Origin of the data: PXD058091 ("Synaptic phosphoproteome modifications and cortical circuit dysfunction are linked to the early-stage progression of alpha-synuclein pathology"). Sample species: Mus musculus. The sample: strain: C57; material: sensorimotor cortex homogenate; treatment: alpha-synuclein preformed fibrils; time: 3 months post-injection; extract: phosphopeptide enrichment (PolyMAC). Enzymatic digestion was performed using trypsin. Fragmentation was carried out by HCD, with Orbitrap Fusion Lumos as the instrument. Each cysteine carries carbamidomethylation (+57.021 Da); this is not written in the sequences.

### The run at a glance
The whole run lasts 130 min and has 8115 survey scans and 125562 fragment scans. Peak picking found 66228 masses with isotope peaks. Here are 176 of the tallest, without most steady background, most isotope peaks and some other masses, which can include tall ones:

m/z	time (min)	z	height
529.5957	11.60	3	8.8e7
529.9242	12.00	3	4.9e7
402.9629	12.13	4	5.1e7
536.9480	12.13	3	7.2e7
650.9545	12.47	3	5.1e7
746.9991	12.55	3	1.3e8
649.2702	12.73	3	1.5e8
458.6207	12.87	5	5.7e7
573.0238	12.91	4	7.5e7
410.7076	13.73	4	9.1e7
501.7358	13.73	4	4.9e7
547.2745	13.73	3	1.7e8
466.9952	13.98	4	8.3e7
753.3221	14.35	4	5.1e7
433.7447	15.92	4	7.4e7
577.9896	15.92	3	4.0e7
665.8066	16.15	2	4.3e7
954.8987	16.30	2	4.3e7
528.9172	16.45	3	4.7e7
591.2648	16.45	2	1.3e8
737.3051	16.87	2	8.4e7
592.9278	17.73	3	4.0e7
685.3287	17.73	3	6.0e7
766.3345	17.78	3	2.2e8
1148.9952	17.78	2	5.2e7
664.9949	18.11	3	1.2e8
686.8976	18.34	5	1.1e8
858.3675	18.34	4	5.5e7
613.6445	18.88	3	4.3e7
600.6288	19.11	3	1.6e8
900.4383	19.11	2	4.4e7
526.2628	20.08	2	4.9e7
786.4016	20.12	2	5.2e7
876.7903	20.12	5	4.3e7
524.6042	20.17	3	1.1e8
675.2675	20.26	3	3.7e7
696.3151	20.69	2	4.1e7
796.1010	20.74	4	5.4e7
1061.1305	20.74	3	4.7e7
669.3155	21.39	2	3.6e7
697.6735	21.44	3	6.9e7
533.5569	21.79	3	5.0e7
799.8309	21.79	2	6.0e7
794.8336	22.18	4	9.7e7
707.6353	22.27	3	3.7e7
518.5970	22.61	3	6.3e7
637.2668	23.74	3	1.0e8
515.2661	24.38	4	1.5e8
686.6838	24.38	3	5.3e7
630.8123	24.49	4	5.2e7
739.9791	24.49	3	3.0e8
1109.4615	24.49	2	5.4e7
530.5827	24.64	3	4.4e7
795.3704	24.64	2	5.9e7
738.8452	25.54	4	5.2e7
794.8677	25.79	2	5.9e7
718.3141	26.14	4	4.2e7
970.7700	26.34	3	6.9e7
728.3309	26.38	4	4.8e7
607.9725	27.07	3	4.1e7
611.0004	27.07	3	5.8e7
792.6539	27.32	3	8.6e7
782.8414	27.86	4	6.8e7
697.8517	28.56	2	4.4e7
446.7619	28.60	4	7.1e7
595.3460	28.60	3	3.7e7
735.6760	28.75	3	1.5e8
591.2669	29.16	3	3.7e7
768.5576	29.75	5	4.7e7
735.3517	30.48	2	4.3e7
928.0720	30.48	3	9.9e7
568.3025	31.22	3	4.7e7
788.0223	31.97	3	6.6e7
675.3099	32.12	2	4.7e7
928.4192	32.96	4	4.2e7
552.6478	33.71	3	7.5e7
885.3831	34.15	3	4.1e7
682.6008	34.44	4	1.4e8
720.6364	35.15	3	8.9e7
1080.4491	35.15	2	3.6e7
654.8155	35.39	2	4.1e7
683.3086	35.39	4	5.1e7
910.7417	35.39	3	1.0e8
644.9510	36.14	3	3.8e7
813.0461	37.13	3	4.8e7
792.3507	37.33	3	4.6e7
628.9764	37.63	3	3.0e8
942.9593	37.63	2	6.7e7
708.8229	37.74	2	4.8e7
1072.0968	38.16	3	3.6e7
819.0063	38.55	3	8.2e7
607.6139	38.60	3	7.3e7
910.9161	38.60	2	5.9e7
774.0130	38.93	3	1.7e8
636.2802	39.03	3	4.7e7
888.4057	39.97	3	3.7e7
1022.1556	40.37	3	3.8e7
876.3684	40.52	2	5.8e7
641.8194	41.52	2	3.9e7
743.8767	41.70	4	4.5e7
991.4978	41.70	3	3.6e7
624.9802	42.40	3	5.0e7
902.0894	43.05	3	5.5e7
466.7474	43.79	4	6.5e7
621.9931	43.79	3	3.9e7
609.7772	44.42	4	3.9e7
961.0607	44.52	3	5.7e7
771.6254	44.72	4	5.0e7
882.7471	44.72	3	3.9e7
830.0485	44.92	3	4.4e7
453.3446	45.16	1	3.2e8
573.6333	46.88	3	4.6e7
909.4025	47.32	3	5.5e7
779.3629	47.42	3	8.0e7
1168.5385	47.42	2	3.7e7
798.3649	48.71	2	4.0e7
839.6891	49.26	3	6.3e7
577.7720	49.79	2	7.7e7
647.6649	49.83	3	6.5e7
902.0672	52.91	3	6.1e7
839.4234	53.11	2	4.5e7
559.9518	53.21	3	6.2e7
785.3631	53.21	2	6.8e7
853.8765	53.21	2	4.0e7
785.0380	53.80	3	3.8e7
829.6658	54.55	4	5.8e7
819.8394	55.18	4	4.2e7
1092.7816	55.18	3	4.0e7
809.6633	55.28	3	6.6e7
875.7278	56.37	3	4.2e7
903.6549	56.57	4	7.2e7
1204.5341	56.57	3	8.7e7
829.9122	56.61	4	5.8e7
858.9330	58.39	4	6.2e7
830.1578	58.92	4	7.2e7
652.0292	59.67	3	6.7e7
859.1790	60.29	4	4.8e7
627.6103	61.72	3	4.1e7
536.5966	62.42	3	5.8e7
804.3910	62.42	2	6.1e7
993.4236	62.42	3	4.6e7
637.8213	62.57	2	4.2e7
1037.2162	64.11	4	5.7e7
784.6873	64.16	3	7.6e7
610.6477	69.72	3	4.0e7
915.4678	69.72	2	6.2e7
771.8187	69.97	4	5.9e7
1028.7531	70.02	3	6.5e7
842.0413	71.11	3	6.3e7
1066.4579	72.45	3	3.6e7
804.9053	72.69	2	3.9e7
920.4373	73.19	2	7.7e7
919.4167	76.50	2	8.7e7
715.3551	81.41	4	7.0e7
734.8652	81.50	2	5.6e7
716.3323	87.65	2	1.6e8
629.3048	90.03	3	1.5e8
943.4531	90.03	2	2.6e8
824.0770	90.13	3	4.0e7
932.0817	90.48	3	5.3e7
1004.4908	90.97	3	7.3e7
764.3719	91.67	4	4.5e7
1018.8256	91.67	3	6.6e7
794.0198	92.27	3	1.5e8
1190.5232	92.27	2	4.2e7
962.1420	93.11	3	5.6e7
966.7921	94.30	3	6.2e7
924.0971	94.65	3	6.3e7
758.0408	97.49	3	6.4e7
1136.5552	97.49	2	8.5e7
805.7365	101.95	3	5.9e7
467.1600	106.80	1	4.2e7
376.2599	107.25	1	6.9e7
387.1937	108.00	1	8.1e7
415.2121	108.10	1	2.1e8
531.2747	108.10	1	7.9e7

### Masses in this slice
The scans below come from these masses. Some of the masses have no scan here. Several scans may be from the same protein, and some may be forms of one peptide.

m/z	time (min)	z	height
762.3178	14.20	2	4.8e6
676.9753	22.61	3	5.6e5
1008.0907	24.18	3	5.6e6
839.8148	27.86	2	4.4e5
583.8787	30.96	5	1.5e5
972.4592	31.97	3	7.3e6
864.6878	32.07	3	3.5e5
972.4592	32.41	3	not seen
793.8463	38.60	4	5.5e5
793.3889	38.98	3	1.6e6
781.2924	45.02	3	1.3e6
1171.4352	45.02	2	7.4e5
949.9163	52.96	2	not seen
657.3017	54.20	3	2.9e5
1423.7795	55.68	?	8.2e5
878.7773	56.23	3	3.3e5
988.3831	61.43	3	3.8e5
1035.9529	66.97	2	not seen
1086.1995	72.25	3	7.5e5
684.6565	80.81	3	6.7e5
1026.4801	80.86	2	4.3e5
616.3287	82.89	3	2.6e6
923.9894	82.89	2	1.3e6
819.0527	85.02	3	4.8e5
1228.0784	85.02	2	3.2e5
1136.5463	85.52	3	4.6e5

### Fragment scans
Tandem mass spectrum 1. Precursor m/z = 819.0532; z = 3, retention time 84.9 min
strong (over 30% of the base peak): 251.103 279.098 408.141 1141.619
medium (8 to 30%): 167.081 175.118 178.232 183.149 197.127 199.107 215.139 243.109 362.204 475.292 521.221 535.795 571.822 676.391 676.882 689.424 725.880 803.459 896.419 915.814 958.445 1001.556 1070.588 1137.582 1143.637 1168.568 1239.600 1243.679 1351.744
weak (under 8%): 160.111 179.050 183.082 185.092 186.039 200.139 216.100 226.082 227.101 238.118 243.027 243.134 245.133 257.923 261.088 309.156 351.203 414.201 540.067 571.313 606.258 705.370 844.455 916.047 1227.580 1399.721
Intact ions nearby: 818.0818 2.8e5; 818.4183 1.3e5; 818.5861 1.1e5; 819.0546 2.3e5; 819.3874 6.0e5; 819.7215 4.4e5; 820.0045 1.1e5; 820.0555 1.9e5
Ranked matches:
- DYEIENQNPLAS(+79.97)PTNTLLGSAK - high, 98%
Protein: FMR1-interacting protein NUFIP2 (Nufip2, Q5F2E7)
Matched peaks: 362.20 (y4); 475.29 (y5); 689.42 (y7); 803.46 (y8); 1001.56 (y10); 1168.57 (y11); 1239.60 (y12); 279.10 (b2); 408.14 (b3); 521.22 (b4); 200.14 (y2-H2O); 1070.59 (y11-H3PO4); 535.80 (y11-H3PO4++); 1141.62 (y12-H3PO4); 571.31 (y12-H3PO4++); 1351.74 (y14-H3PO4); 676.39 (y14-H3PO4++); 261.09 (b2-H2O); 251.10 (a2); 197.13 (TL-H2O internal); 199.11 (PT internal); 215.14 (TL internal); 216.10 (TN internal); 243.11 (NQ internal); 243.13 (EI internal); 414.20 (PTNT internal)

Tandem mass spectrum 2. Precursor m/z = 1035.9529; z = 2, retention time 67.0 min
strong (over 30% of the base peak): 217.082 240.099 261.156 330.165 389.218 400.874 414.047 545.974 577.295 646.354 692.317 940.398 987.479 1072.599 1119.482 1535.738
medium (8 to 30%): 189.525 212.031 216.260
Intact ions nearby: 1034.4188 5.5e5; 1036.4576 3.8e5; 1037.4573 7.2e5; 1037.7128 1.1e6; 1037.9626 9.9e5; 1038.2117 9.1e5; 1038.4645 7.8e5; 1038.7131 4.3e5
Ranked matches:
- SELFY(+79.97)TLN(+0.98)GSSVDSQQSK - very low, 35%
- SELFY(+79.97)TLNGSSVDSQQSK picked at isotope +1 - very low, 10%
- SELFYT(+79.97)LNGSSVDSQQSK picked at isotope +1 - very low, 10%
- something unlisted - low, 45%
Protein: Ubiquitin carboxyl-terminal hydrolase CYLD (Cyld, Q80TQ2), if the peptide is right
Matched peaks, taking the likeliest candidate: 577.30 (y5); 692.32 (y6); 217.08 (b2); 330.17 (b3); 1119.48 (y11-H2O)

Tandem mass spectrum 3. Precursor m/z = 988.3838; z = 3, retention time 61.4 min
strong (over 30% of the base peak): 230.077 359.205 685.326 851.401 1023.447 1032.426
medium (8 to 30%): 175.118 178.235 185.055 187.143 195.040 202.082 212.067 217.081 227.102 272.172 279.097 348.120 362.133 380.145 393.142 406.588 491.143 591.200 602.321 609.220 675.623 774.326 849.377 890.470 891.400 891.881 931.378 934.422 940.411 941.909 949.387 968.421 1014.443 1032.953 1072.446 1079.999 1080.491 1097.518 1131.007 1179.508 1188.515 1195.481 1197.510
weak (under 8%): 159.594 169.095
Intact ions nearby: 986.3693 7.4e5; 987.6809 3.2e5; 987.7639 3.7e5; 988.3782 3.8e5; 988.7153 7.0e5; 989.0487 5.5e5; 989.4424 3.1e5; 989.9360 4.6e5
Ranked matches:
- DNYDTIYTGCDMDRLT(+79.97)PS(+79.97)PNDSPR - fairly high, 90%
Protein: T-box brain protein 1 (Tbr1, Q64336)
Matched peaks: 175.12 (y1); 272.17 (y2); 359.21 (y3); 685.33 (y6); 949.39 (y8); 230.08 (b2); 393.14 (b3); 609.22 (b5); 851.40 (y8-H3PO4); 931.38 (y8-H2O); 1032.43 (y9-H3PO4); 774.33 (y13-H3PO4++); 1072.45 (y18-H3PO4++); 1179.51 (y20-H3PO4++); 212.07 (b2-H2O); 491.14 (b4-NH3); 591.20 (b5-H2O); 202.08 (a2); 217.08 (DT internal); 279.10 (YD internal); 362.13 (YDT-H2O internal); 380.15 (YDT internal)

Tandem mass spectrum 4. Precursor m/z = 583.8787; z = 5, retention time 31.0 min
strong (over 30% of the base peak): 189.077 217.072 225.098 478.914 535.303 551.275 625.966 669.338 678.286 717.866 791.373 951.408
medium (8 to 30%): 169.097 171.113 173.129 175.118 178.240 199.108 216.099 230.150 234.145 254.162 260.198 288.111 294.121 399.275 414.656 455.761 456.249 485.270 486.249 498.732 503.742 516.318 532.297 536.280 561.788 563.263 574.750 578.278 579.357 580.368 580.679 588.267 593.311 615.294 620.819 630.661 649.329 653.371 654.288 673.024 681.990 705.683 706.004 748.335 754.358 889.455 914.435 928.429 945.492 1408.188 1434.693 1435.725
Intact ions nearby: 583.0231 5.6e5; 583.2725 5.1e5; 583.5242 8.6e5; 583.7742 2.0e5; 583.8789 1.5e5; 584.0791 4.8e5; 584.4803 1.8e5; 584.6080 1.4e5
Ranked matches:
- SHS(+79.97)PTHTPTPETKPPTEDELHQQIK - medium, 75%
- SHSPTHTPT(+79.97)PETKPPTEDELHQQIK - very low, 5%
- SHSPTHT(+79.97)PTPETKPPTEDELHQQIK - very low, 5%
- something unlisted - very low, 15%
The site of the modification is ambiguous.
Protein: Regulator of G-protein signaling 7 (Rgs7, O54829)
Matched peaks, taking the likeliest candidate: 260.20 (y2); 516.32 (y4); 653.37 (y5); 620.82 (y10++); 669.34 (y11++); 717.87 (y12++); 478.91 (y12+++); 945.49 (y16++); 630.66 (y16+++); 225.10 (b2); 414.66 (b7++); 294.12 (b3-H3PO4); 928.43 (b9-H3PO4); 456.25 (PETK internal)

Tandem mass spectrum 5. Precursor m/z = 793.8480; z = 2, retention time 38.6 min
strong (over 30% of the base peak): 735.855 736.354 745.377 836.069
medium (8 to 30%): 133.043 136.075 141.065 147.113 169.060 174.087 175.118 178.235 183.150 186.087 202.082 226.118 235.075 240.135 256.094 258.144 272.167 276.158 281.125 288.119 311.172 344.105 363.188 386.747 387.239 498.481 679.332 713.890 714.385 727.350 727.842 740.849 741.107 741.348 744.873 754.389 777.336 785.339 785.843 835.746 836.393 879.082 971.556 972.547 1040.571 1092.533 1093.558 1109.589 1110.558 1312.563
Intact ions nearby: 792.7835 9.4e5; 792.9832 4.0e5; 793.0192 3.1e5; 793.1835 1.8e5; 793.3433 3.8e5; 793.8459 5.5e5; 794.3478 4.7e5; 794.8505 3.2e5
Ranked matches:
- NSCSS(+79.97)PLRELSEK - fairly high, 90%
- NSCS(+79.97)SPLRELSEK - very low, 10%
The site of the modification is ambiguous.
Protein: A-kinase anchor protein 10, mitochondrial (Akap10, O88845)
Matched peaks, taking the likeliest candidate: 147.11 (y1); 276.16 (y2); 363.19 (y3); 971.56 (y8); 202.08 (b2); 258.14 (y2-H2O); 1040.57 (y9-H3PO4); 344.11 (b3-H2O); 174.09 (a2); 785.34 (p-NH3++); 133.04 (immonium C(cam)); 785.84 (p-NH3++ M+1)

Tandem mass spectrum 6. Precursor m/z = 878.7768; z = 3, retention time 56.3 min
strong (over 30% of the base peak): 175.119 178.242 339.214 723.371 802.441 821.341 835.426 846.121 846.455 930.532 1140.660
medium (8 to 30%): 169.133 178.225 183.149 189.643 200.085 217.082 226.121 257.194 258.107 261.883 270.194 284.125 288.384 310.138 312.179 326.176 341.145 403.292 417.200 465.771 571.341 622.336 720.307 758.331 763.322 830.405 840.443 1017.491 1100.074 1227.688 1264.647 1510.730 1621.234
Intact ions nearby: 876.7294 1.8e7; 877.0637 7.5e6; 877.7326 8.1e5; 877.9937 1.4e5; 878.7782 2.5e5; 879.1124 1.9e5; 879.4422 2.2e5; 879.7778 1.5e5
Ranked matches:
- RIS(+79.97)PADTPVSESSSPLKSEVLAQR - fairly high, 90%
Protein: T-box brain protein 1 (Tbr1, Q64336)
Matched peaks: 175.12 (y1); 802.44 (y7); 930.53 (y8); 465.77 (y8++); 1140.66 (y10); 1227.69 (y11); 270.19 (b2); 720.31 (b6); 821.34 (b7); 1017.49 (b9); 339.21 (b3-H3PO4); 622.34 (b6-H3PO4); 723.37 (b7-H3PO4); 846.12 (p-H3PO4+++); 217.08 (DT internal); 284.13 (PAD internal); 846.46 (p-H3PO4+++ M+1)

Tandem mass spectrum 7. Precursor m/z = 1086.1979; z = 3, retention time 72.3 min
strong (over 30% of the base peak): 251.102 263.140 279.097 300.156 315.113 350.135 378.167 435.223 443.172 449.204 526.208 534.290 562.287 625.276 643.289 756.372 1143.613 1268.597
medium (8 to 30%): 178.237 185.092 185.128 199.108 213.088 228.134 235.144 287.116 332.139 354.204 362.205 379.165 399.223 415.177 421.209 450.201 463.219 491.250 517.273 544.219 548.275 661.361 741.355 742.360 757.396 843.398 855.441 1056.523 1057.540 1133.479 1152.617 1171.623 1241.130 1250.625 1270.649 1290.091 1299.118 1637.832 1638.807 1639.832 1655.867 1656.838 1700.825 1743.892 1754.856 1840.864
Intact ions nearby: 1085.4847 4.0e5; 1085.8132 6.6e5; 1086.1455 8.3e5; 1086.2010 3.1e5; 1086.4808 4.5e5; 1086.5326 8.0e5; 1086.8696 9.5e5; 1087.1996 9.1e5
Ranked matches:
- LADYVVPGCQTVLSPTASEPDTTLTKTS(+79.97)PK - medium, 70%
- LADYVVPGCQTVLSPTASEPDTTLT(+79.97)KTSPK - very low, 10%
- LADYVVPGCQTVLSPTASEPDTTLTKT(+79.97)SPK - very low, 10%
The site of the modification is ambiguous.
Protein: HECT domain E3 ubiquitin protein ligase 4 (Hectd4, E9Q2E4)
Matched peaks, taking the likeliest candidate: 741.36 (y6); 1056.52 (y9); 1268.60 (y11); 1840.86 (y17); 185.13 (b2); 300.16 (b3); 463.22 (b4); 562.29 (b5); 661.36 (b6); 1250.63 (y11-H2O); 1655.87 (y16-H3PO4); 1290.09 (y24-NH3++); 1754.86 (b17-H2O); 435.22 (a4); 534.29 (a5); 315.11 (PGC internal); 350.14 (ADY internal); 362.21 (YVV internal); 378.17 (DYV internal); 399.22 (LSPT internal); 443.17 (PGCQ internal); 449.20 (ADYV internal); 544.22 (PGCQT internal); 643.29 (PGCQTV internal)

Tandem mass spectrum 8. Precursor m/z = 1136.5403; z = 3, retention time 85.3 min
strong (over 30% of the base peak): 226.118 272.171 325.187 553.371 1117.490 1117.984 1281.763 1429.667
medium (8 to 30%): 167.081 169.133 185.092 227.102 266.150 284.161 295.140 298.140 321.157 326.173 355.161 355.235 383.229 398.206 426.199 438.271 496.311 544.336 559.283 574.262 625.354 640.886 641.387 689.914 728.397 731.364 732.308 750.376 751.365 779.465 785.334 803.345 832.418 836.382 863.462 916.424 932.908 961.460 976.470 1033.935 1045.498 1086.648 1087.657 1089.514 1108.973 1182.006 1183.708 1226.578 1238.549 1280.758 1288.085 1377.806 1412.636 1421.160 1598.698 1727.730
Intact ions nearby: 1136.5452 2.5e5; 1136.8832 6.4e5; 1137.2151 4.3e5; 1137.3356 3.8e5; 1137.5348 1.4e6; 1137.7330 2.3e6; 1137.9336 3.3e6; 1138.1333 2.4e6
Ranked matches:
- YSVHSIDTAATSTT(+79.97)PPGS(+79.97)PPPPPPLPEPPVLK - low, 40%
- YSVHSIDTAATS(+79.97)TTPPGS(+79.97)PPPPPPLPEPPVLK - very low, 10%
- YSVHSIDTAATST(+79.97)TPPGS(+79.97)PPPPPPLPEPPVLK - very low, 10%
- YSVHSIDTAAT(+79.97)STTPPGS(+79.97)PPPPPPLPEPPVLK - very low, 10%
- something unlisted - very low, 30%
The site of the modification is ambiguous.
Protein: Death-inducer obliterator 1 (Dido1, Q8C9B9), if the peptide is right
Matched peaks, taking the likeliest candidate: 553.37 (y5); 779.47 (y7); 1086.65 (y10); 1183.71 (y11); 1280.76 (y12); 640.89 (y12++); 1377.81 (y13); 574.26 (b5); 1045.50 (b10); 438.27 (y8-NH3++); 641.39 (y12++ M+1); 1087.66 (y10 M+1); 1281.76 (y12 M+1)

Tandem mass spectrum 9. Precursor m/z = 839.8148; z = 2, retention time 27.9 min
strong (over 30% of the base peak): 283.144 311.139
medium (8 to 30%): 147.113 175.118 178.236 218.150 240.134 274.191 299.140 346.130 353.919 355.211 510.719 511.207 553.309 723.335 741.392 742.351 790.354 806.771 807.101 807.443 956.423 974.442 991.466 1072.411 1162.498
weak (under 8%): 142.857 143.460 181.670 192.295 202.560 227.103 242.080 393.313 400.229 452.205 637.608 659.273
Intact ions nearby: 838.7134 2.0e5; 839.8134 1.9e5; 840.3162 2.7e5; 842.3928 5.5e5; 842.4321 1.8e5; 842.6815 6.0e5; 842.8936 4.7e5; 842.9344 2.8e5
Ranked matches:
- FYYSS(+79.97)GSSS(+79.97)PTHAK - very low, 20%
- FYYSSGS(+79.97)SS(+79.97)PTHAK - very low, 15%
- FYYSSGSS(+79.97)S(+79.97)PTHAK - very low, 15%
- FYYS(+79.97)SGSSS(+79.97)PTHAK - very low, 10%
- something unlisted - low, 40%
The site of the modification is ambiguous.
Protein: Claudin-11 (Cldn11, Q60771), if the peptide is right
Matched peaks, taking the likeliest candidate: 147.11 (y1); 218.15 (y2); 355.21 (y3); 553.31 (y5); 311.14 (b2); 283.14 (a2)

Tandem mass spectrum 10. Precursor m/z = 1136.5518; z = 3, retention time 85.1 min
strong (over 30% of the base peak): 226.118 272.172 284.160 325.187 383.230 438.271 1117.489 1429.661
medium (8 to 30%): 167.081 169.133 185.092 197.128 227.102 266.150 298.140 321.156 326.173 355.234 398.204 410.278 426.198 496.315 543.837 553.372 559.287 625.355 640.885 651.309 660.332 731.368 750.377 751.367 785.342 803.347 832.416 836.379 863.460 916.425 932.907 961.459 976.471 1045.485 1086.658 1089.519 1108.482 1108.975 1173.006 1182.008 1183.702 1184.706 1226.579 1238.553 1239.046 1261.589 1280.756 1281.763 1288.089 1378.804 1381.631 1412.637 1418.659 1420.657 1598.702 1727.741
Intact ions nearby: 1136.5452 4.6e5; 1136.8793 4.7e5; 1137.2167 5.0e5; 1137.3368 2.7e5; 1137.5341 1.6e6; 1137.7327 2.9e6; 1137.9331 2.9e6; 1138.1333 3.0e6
Ranked matches:
- YSVHSIDTAATSTT(+79.97)PPGS(+79.97)PPPPPPLPEPPVLK - very low, 20%
- YSVHSIDTAATS(+79.97)TTPPGS(+79.97)PPPPPPLPEPPVLK - very low, 5%
- YSVHSIDTAAT(+79.97)STTPPGS(+79.97)PPPPPPLPEPPVLK - very low, 5%
- YSVHSIDTAATST(+79.97)TPPGS(+79.97)PPPPPPLPEPPVLK - very low, 5%
- something unlisted - medium, 65%
The site of the modification is ambiguous.
Protein: Death-inducer obliterator 1 (Dido1, Q8C9B9), if the peptide is right
Matched peaks, taking the likeliest candidate: 553.37 (y5); 1086.66 (y10); 543.84 (y10++); 1183.70 (y11); 1280.76 (y12); 640.89 (y12++); 1045.49 (b10); 438.27 (y8-NH3++); 1184.71 (y11 M+1); 1281.76 (y12 M+1)

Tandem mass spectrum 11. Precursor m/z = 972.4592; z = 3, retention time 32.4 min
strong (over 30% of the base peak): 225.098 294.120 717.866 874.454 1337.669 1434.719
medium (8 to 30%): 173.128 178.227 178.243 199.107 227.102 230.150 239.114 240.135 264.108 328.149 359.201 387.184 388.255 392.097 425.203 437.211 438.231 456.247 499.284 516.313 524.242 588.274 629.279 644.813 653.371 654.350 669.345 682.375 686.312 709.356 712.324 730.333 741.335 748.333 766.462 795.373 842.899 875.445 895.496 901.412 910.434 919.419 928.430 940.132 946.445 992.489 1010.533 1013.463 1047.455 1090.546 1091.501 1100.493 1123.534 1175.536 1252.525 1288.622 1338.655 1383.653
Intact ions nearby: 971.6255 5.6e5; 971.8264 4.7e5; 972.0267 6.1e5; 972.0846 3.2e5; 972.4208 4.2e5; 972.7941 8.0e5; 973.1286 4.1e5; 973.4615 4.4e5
Ranked matches:
- SHS(+79.97)PTHTPTPETKPPTEDELHQQIK - medium, 70%
- SHSPTHTPT(+79.97)PETKPPTEDELHQQIK - very low, 15%
- SHSPTHTPTPET(+79.97)KPPTEDELHQQIK - very low, 10%
The site of the modification is ambiguous.
Protein: Regulator of G-protein signaling 7 (Rgs7, O54829)
Matched peaks, taking the likeliest candidate: 388.26 (y3); 516.31 (y4); 653.37 (y5); 766.46 (y6); 895.50 (y7); 1010.53 (y8); 1337.67 (y11); 669.35 (y11++); 1434.72 (y12); 717.87 (y12++); 225.10 (b2); 392.10 (b3); 741.34 (b13++); 499.28 (y4-NH3); 709.36 (y12-NH3++); 294.12 (b3-H3PO4); 629.28 (b6-H3PO4); 730.33 (b7-H3PO4); 928.43 (b9-H3PO4); 1383.65 (b13-H3PO4); 199.11 (PT internal); 227.10 (PE internal); 230.15 (TK internal); 239.11 (TH internal); 328.15 (TPE internal); 425.20 (PTPE internal); 437.21 (PTHT internal); 456.25 (PETK internal); 654.35 (PTPETK internal)

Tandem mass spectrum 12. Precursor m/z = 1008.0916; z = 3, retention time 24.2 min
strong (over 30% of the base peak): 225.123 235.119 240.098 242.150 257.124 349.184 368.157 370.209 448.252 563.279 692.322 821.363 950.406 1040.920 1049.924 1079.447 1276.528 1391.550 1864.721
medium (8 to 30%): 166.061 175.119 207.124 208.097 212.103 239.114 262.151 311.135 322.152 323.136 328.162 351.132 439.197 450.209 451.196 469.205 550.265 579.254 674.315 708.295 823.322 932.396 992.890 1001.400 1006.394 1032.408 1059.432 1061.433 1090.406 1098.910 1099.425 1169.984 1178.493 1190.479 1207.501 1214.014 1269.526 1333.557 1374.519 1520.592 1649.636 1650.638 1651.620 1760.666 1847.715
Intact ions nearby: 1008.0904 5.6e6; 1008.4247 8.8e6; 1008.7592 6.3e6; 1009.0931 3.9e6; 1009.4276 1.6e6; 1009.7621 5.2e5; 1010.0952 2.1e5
Ranked matches:
- IQQQAGTVPHSQEEDS(+79.97)QEEEEDVSSR - high, 99%
Protein: Transmembrane protein 51 (Tmem51, Q99LG1)
Matched peaks: 175.12 (y1); 262.15 (y2); 349.18 (y3); 448.25 (y4); 563.28 (y5); 692.32 (y6); 821.36 (y7); 950.41 (y8); 1079.45 (y9); 1207.50 (y10); 1098.91 (y18++); 242.15 (b2); 370.21 (b3); 674.32 (y6-H2O); 932.40 (y8-H2O); 1061.43 (y9-H2O); 1190.48 (y10-NH3); 1276.53 (y11-H3PO4); 1391.55 (y12-H3PO4); 1520.59 (y13-H3PO4); 1649.64 (y14-H3PO4); 1864.72 (y16-H3PO4); 1001.40 (y17-H3PO4++); 1049.92 (y18-H3PO4++); 1090.41 (y18-NH3++); 1178.49 (y21-H3PO4++); 1214.01 (y22-H3PO4++); 225.12 (b2-NH3); 207.12 (PH-CO internal); 235.12 (PH internal); 257.12 (QQ internal); 322.15 (PHS internal); 328.16 (QQA internal); 450.21 (PHSQ internal); 579.25 (PHSQE internal); 708.30 (PHSQEE internal); 1650.64 (y14-H3PO4 M+1)

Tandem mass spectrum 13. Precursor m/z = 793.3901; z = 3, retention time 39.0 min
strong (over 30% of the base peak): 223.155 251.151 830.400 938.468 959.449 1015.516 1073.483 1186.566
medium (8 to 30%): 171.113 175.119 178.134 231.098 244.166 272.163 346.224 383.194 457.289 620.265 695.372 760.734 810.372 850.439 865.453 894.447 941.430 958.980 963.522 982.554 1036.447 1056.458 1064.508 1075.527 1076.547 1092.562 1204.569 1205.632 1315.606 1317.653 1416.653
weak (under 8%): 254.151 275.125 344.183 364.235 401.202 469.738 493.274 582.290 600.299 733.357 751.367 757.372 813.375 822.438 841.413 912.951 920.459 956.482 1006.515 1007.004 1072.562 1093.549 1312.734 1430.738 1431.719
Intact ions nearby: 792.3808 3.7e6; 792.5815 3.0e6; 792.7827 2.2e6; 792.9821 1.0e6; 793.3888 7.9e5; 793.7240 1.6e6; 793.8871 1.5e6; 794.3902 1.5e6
Ranked matches:
- HILEGGSGVIIEHPGEES(+79.97)PGRK - high, 99%
Protein: Protein FAM171B (Fam171b, Q14CH0)
Matched peaks: 457.29 (y4); 1036.45 (y9); 1064.51 (y20++); 251.15 (b2); 364.24 (b3); 493.27 (b4); 751.37 (b8); 850.44 (b9); 963.52 (b10); 1205.63 (b12); 841.41 (y8-H3PO4); 938.47 (y9-H3PO4); 469.74 (y9-H3PO4++); 1075.53 (y10-H3PO4); 1204.57 (y11-H3PO4); 1317.65 (y12-H3PO4); 1430.74 (y13-H3PO4); 894.45 (y18-H3PO4++); 958.98 (y19-H3PO4++); 1015.52 (y20-H3PO4++); 346.22 (b3-H2O); 733.36 (b8-H2O); 223.16 (a2); 760.73 (p-H3PO4+++)
Further peaks fit a co-eluting peptide: AVTELNEPLSNEDR, 2+, precursor 793.89. Ions: 171.11 (b2); 175.12 (y1); 401.20 (b4); 620.27 (y5); 757.37 (b7); 830.40 (y7); 1073.48 (y9); 1186.57 (y10); 1315.61 (y11); 1416.65 (y12)

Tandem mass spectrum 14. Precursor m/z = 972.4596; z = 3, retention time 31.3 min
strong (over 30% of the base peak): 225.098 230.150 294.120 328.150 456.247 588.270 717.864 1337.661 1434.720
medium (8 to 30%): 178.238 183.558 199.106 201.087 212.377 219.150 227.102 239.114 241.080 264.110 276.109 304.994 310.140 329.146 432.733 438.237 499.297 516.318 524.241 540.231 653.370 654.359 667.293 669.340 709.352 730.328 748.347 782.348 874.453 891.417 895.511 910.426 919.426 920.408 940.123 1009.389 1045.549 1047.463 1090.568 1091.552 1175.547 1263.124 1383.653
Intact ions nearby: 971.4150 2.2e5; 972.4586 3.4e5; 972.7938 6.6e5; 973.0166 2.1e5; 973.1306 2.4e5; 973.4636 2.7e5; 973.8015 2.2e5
Ranked matches:
- SHS(+79.97)PTHTPTPETKPPTEDELHQQIK - low, 55%
- SHSPTHTPT(+79.97)PETKPPTEDELHQQIK - very low, 20%
- SHSPTHT(+79.97)PTPETKPPTEDELHQQIK - very low, 5%
- something unlisted - very low, 20%
The site of the modification is ambiguous.
Protein: Regulator of G-protein signaling 7 (Rgs7, O54829), if the peptide is right
Matched peaks, taking the likeliest candidate: 516.32 (y4); 653.37 (y5); 895.51 (y7); 1337.66 (y11); 669.34 (y11++); 1434.72 (y12); 717.86 (y12++); 225.10 (b2); 499.30 (y4-NH3); 709.35 (y12-NH3++); 294.12 (b3-H3PO4); 730.33 (b7-H3PO4); 1383.65 (b13-H3PO4); 199.11 (PT internal); 227.10 (PE internal); 230.15 (TK internal); 239.11 (TH internal); 310.14 (TPE-H2O internal); 328.15 (TPE internal); 456.25 (PETK internal); 540.23 (PPTED internal)

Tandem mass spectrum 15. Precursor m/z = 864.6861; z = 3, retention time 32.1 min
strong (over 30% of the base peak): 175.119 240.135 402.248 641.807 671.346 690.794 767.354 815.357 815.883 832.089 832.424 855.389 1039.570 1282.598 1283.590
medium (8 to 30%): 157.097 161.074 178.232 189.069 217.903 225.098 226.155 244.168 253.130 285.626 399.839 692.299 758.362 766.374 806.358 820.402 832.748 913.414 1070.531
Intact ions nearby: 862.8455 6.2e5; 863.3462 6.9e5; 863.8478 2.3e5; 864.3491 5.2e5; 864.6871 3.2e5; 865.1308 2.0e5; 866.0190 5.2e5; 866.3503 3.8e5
Ranked matches:
- GMTNQSDTDNFPDSKDS(+79.97)PGDVQR picked at isotope +1 - fairly high, 90%
Protein: T-box brain protein 1 (Tbr1, Q64336)
Matched peaks: 175.12 (y1); 402.25 (y3); 671.35 (y6); 690.79 (y12++); 189.07 (b2); 855.39 (y8-H3PO4); 1282.60 (y12-H3PO4); 641.81 (y12-H3PO4++); 161.07 (a2); 1283.59 (y12-H3PO4 M+1)

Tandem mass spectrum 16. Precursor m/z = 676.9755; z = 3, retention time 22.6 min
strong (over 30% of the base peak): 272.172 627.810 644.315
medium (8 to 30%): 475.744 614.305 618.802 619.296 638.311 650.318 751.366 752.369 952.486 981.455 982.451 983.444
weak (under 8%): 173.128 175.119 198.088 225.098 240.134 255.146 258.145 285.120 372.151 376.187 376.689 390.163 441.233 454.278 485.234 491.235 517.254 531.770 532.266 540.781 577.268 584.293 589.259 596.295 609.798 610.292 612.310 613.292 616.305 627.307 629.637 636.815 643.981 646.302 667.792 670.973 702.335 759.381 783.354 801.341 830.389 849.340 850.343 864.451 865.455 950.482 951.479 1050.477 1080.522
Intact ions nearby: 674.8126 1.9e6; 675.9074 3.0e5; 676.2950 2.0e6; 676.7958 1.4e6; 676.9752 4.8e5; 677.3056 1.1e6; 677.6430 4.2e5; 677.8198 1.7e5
Ranked matches: unassigned

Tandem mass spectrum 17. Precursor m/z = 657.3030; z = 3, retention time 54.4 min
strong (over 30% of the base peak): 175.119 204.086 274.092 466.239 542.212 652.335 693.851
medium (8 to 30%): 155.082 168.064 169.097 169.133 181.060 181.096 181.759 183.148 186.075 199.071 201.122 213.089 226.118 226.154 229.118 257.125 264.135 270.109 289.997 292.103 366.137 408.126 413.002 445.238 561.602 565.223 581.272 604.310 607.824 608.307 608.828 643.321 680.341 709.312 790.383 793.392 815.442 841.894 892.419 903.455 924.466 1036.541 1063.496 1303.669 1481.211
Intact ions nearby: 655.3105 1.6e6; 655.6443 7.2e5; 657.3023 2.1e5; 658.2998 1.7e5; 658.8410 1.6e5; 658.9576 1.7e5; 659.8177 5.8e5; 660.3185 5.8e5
Ranked matches:
- (+42.01)-SSAPTT(+79.97)PPSVDKVDGFSR - fairly high, 85%
- something unlisted - very low, 15%
Protein: Serine/threonine-protein phosphatase 2A 56 kDa regulatory subunit epsilon isoform (Ppp2r5e, Q61151)
Matched peaks: 175.12 (y1); 466.24 (y4); 581.27 (y5); 680.34 (y6); 1303.67 (y12); 652.34 (y12++); 841.89 (y15++); 561.60 (y15+++); 643.32 (y12-H2O++); 693.85 (y13-H3PO4++); 199.07 (b2-H2O); 270.11 (b3-H2O)

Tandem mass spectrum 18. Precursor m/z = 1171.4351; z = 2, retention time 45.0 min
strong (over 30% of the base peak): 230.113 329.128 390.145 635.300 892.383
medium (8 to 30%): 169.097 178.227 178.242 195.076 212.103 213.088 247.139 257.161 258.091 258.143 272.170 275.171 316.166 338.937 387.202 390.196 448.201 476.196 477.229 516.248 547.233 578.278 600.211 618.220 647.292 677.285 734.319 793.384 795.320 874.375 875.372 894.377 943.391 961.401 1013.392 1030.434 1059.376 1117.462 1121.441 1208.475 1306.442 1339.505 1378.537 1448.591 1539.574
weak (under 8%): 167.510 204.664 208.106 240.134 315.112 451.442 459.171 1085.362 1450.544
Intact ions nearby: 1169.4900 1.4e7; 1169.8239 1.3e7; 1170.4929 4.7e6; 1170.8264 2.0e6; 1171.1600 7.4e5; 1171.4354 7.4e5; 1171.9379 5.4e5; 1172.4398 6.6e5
Ranked matches:
- TQCPAFAEMSCS(+79.97)PCGTSDQK - high, 99%
Protein: HECT domain E3 ubiquitin protein ligase 4 (Hectd4, E9Q2E4)
Matched peaks: 275.17 (y2); 390.20 (y3); 477.23 (y4); 578.28 (y5); 635.30 (y6); 795.32 (y7); 892.38 (y8); 1059.38 (y9); 1306.44 (y11); 230.11 (b2); 390.15 (b3); 257.16 (y2-H2O); 258.14 (y2-NH3); 874.38 (y8-H2O); 961.40 (y9-H3PO4); 1121.44 (y10-H3PO4); 1208.48 (y11-H3PO4); 1339.51 (y12-H3PO4); 1539.57 (y14-H3PO4); 212.10 (b2-H2O); 213.09 (b2-NH3); 169.10 (PA internal); 258.09 (CP internal); 315.11 (PCG internal); 316.17 (PAF internal); 329.13 (CPA internal); 387.20 (PAFA internal); 476.20 (CPAF internal); 516.25 (PAFAE internal); 618.22 (PCGTSD internal)

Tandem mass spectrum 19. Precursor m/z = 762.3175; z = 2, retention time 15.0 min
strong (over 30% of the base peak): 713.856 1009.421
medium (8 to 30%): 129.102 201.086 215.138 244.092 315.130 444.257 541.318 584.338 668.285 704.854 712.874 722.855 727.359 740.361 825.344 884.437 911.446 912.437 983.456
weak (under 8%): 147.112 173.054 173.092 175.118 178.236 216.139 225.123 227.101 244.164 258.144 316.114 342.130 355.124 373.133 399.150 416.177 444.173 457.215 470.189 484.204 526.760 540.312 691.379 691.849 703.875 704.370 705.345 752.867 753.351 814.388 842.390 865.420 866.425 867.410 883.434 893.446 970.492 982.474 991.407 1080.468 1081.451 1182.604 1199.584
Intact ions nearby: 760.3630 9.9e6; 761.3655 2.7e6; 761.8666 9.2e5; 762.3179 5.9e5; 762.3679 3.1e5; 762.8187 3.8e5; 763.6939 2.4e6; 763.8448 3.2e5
Ranked matches:
- AEDGAAPSPSSET(+79.97)PK - low, 60%
- AEDGAAPSPSS(+79.97)ETPK - very low, 20%
- AEDGAAPSPS(+79.97)SETPK - very low, 15%
The site of the modification is ambiguous.
Protein: Myristoylated alanine-rich C-kinase substrate (Marcks, P26645)
Matched peaks, taking the likeliest candidate: 147.11 (y1); 244.16 (y2); 825.34 (y7); 1009.42 (y9); 1080.47 (y10); 201.09 (b2); 316.11 (b3); 373.13 (b4); 444.17 (b5); 129.10 (y1-H2O); 727.36 (y7-H3PO4); 814.39 (y8-H3PO4); 911.45 (y9-H3PO4); 991.41 (y9-H2O); 982.47 (y10-H3PO4); 355.12 (b4-H2O); 1081.45 (b12-H2O); 173.09 (a2); 416.18 (a5); 244.09 (DGA internal); 315.13 (DGAA internal)

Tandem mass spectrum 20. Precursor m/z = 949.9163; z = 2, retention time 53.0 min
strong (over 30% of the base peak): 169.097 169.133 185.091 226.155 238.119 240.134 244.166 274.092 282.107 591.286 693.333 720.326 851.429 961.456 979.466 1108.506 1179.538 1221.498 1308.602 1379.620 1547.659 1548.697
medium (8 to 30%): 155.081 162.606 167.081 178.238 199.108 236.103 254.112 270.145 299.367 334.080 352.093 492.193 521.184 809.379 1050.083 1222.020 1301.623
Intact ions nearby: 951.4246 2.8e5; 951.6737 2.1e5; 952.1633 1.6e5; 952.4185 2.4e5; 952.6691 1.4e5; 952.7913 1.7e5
Ranked matches:
- PSS(+79.97)PAAEAEGASASSTSSPK - fairly high, 85%
- something unlisted - very low, 15%
Protein: Myristoylated alanine-rich C-kinase substrate (Marcks, P26645)
Matched peaks: 244.17 (y2); 693.33 (y7); 979.47 (y11); 1108.51 (y12); 1179.54 (y13); 1308.60 (y14); 1379.62 (y15); 185.09 (b2); 352.09 (b3); 226.16 (y2-H2O); 961.46 (y11-H2O); 167.08 (b2-H2O); 254.11 (b3-H3PO4); 334.08 (b3-H2O); 240.13 (PAA internal)

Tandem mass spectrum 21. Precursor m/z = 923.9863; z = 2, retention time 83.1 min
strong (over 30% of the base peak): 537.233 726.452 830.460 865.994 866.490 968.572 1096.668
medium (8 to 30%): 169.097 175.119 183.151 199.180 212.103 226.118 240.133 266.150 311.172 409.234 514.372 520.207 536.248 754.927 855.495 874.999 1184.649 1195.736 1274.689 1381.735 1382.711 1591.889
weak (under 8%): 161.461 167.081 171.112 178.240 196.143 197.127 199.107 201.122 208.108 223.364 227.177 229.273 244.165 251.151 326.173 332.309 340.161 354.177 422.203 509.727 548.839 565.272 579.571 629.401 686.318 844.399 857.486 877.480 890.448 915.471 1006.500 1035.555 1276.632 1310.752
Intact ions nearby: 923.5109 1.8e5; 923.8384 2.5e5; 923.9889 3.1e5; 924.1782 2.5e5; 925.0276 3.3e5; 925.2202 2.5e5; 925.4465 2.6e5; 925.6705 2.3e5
Ranked matches:
- QIS(+79.97)QDVKLEPDILLR - high, 99%
Protein: AMP deaminase 2 (Ampd2, Q9DBT5)
Matched peaks: 175.12 (y1); 514.37 (y4); 629.40 (y5); 726.45 (y6); 855.50 (y7); 968.57 (y8); 1096.67 (y9); 548.84 (y9++); 1195.74 (y10); 1310.75 (y11); 311.17 (b3-H3PO4); 875.00 (p-H3PO4++); 915.47 (p-NH3++); 326.17 (PDI internal)

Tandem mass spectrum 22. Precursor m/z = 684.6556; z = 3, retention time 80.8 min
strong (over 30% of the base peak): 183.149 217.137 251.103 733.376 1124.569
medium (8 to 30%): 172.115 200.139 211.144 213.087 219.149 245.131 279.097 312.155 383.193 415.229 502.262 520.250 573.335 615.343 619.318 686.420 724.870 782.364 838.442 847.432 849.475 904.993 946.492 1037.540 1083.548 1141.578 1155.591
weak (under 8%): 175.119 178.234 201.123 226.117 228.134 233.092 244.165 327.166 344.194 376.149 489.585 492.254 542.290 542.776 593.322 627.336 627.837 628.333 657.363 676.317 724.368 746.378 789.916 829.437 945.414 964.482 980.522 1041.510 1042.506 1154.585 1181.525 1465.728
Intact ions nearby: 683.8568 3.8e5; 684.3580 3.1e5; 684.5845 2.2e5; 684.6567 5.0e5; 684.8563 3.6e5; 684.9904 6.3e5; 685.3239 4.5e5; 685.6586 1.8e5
Ranked matches:
- DYPLPDVAHVTMLSAS(+79.97)QK - fairly high, 90%
- DYPLPDVAHVTMLS(+79.97)ASQK - very low, 5%
The site of the modification is ambiguous.
Protein: Cytochrome c oxidase subunit 4 isoform 1, mitochondrial (Cox4i1, P19783)
Matched peaks, taking the likeliest candidate: 945.41 (y8); 1181.53 (y10); 676.32 (y12++); 782.36 (y14++); 279.10 (b2); 376.15 (b3); 344.19 (y3-H3PO4); 415.23 (y4-H3PO4); 502.26 (y5-H3PO4); 615.34 (y6-H3PO4); 746.38 (y7-H3PO4); 847.43 (y8-H3PO4); 946.49 (y9-H3PO4); 1083.55 (y10-H3PO4); 542.29 (y10-H3PO4++); 1154.59 (y11-H3PO4); 627.34 (y12-H3PO4++); 1465.73 (y14-H3PO4); 733.38 (y14-H3PO4++); 789.92 (y15-H3PO4++); 838.44 (y16-H3PO4++); 251.10 (a2); 183.15 (PL-CO internal); 201.12 (VT internal); 211.14 (PL internal); 213.09 (PD internal); 217.14 (ML-CO internal); 245.13 (ML internal); 312.16 (PDV internal); 383.19 (PDVA internal); 520.25 (PDVAH internal); 619.32 (PDVAHV internal); 627.84 (y12-H3PO4++ M+1); 628.33 (y12-H3PO4++ M+2)

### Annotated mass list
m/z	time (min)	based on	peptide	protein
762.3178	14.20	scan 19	AEDGAAPSPSSET(+79.97)PK (site uncertain)	Marcks
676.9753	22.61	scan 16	not assigned	-
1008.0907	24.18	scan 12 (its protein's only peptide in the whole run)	IQQQAGTVPHSQEEDS(+79.97)QEEEEDVSSR	Tmem51 (rests on one peptide)
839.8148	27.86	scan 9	FYYSS(+79.97)GSSS(+79.97)PTHAK (only a guess)	Cldn11, if the peptide is right
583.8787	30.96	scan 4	SHS(+79.97)PTHTPTPETKPPTEDELHQQIK (site uncertain)	Rgs7
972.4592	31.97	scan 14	SHS(+79.97)PTHTPTPETKPPTEDELHQQIK (uncertain)	Rgs7, if the peptide is right
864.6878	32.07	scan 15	GMTNQSDTDNFPDSKDS(+79.97)PGDVQR picked at isotope +1	Tbr1
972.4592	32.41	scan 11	SHS(+79.97)PTHTPTPETKPPTEDELHQQIK (site uncertain)	Rgs7
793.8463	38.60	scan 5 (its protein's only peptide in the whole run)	NSCSS(+79.97)PLRELSEK (site uncertain)	Akap10 (rests on one peptide)
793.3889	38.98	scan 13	HILEGGSGVIIEHPGEES(+79.97)PGRK	Fam171b
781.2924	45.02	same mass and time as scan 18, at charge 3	TQCPAFAEMSCS(+79.97)PCGTSDQK	Hectd4
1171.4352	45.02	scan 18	TQCPAFAEMSCS(+79.97)PCGTSDQK	Hectd4
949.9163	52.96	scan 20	PSS(+79.97)PAAEAEGASASSTSSPK	Marcks
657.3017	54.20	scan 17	(+42.01)-SSAPTT(+79.97)PPSVDKVDGFSR	Ppp2r5e
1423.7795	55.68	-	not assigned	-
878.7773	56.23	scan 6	RIS(+79.97)PADTPVSESSSPLKSEVLAQR	Tbr1
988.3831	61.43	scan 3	DNYDTIYTGCDMDRLT(+79.97)PS(+79.97)PNDSPR	Tbr1
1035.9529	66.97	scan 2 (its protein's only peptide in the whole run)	SELFY(+79.97)TLN(+0.98)GSSVDSQQSK (only a guess)	Cyld, if the peptide is right (rests on one peptide)
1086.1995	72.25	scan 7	LADYVVPGCQTVLSPTASEPDTTLTKTS(+79.97)PK (site uncertain)	Hectd4
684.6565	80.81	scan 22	DYPLPDVAHVTMLSAS(+79.97)QK (site uncertain)	Cox4i1
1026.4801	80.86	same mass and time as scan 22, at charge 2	DYPLPDVAHVTMLSAS(+79.97)QK (site uncertain)	Cox4i1
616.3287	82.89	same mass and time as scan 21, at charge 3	QIS(+79.97)QDVKLEPDILLR	Ampd2
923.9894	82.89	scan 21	QIS(+79.97)QDVKLEPDILLR	Ampd2
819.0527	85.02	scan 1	DYEIENQNPLAS(+79.97)PTNTLLGSAK	Nufip2
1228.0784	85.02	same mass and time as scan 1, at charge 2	DYEIENQNPLAS(+79.97)PTNTLLGSAK	Nufip2
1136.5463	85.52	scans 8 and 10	YSVHSIDTAATSTT(+79.97)PPGS(+79.97)PPPPPPLPEPPVLK (only a guess)	Dido1, if the peptide is right

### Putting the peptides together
- Scans 3, 6 and 15: 3 peptides of T-box brain protein 1 (Tbr1, Q64336). These scans cover residues 58-80, 393-416 and 638-661 of its 681 residues.
- Scans 7 and 18: 2 peptides of HECT domain E3 ubiquitin protein ligase 4 (Hectd4, E9Q2E4). These scans cover residues 1017-1036 and 1903-1932 of its 4418 residues.
- Scans 19 and 20: 2 peptides of Myristoylated alanine-rich C-kinase substrate (Marcks, P26645). These scans cover residues 111-145 of its 309 residues.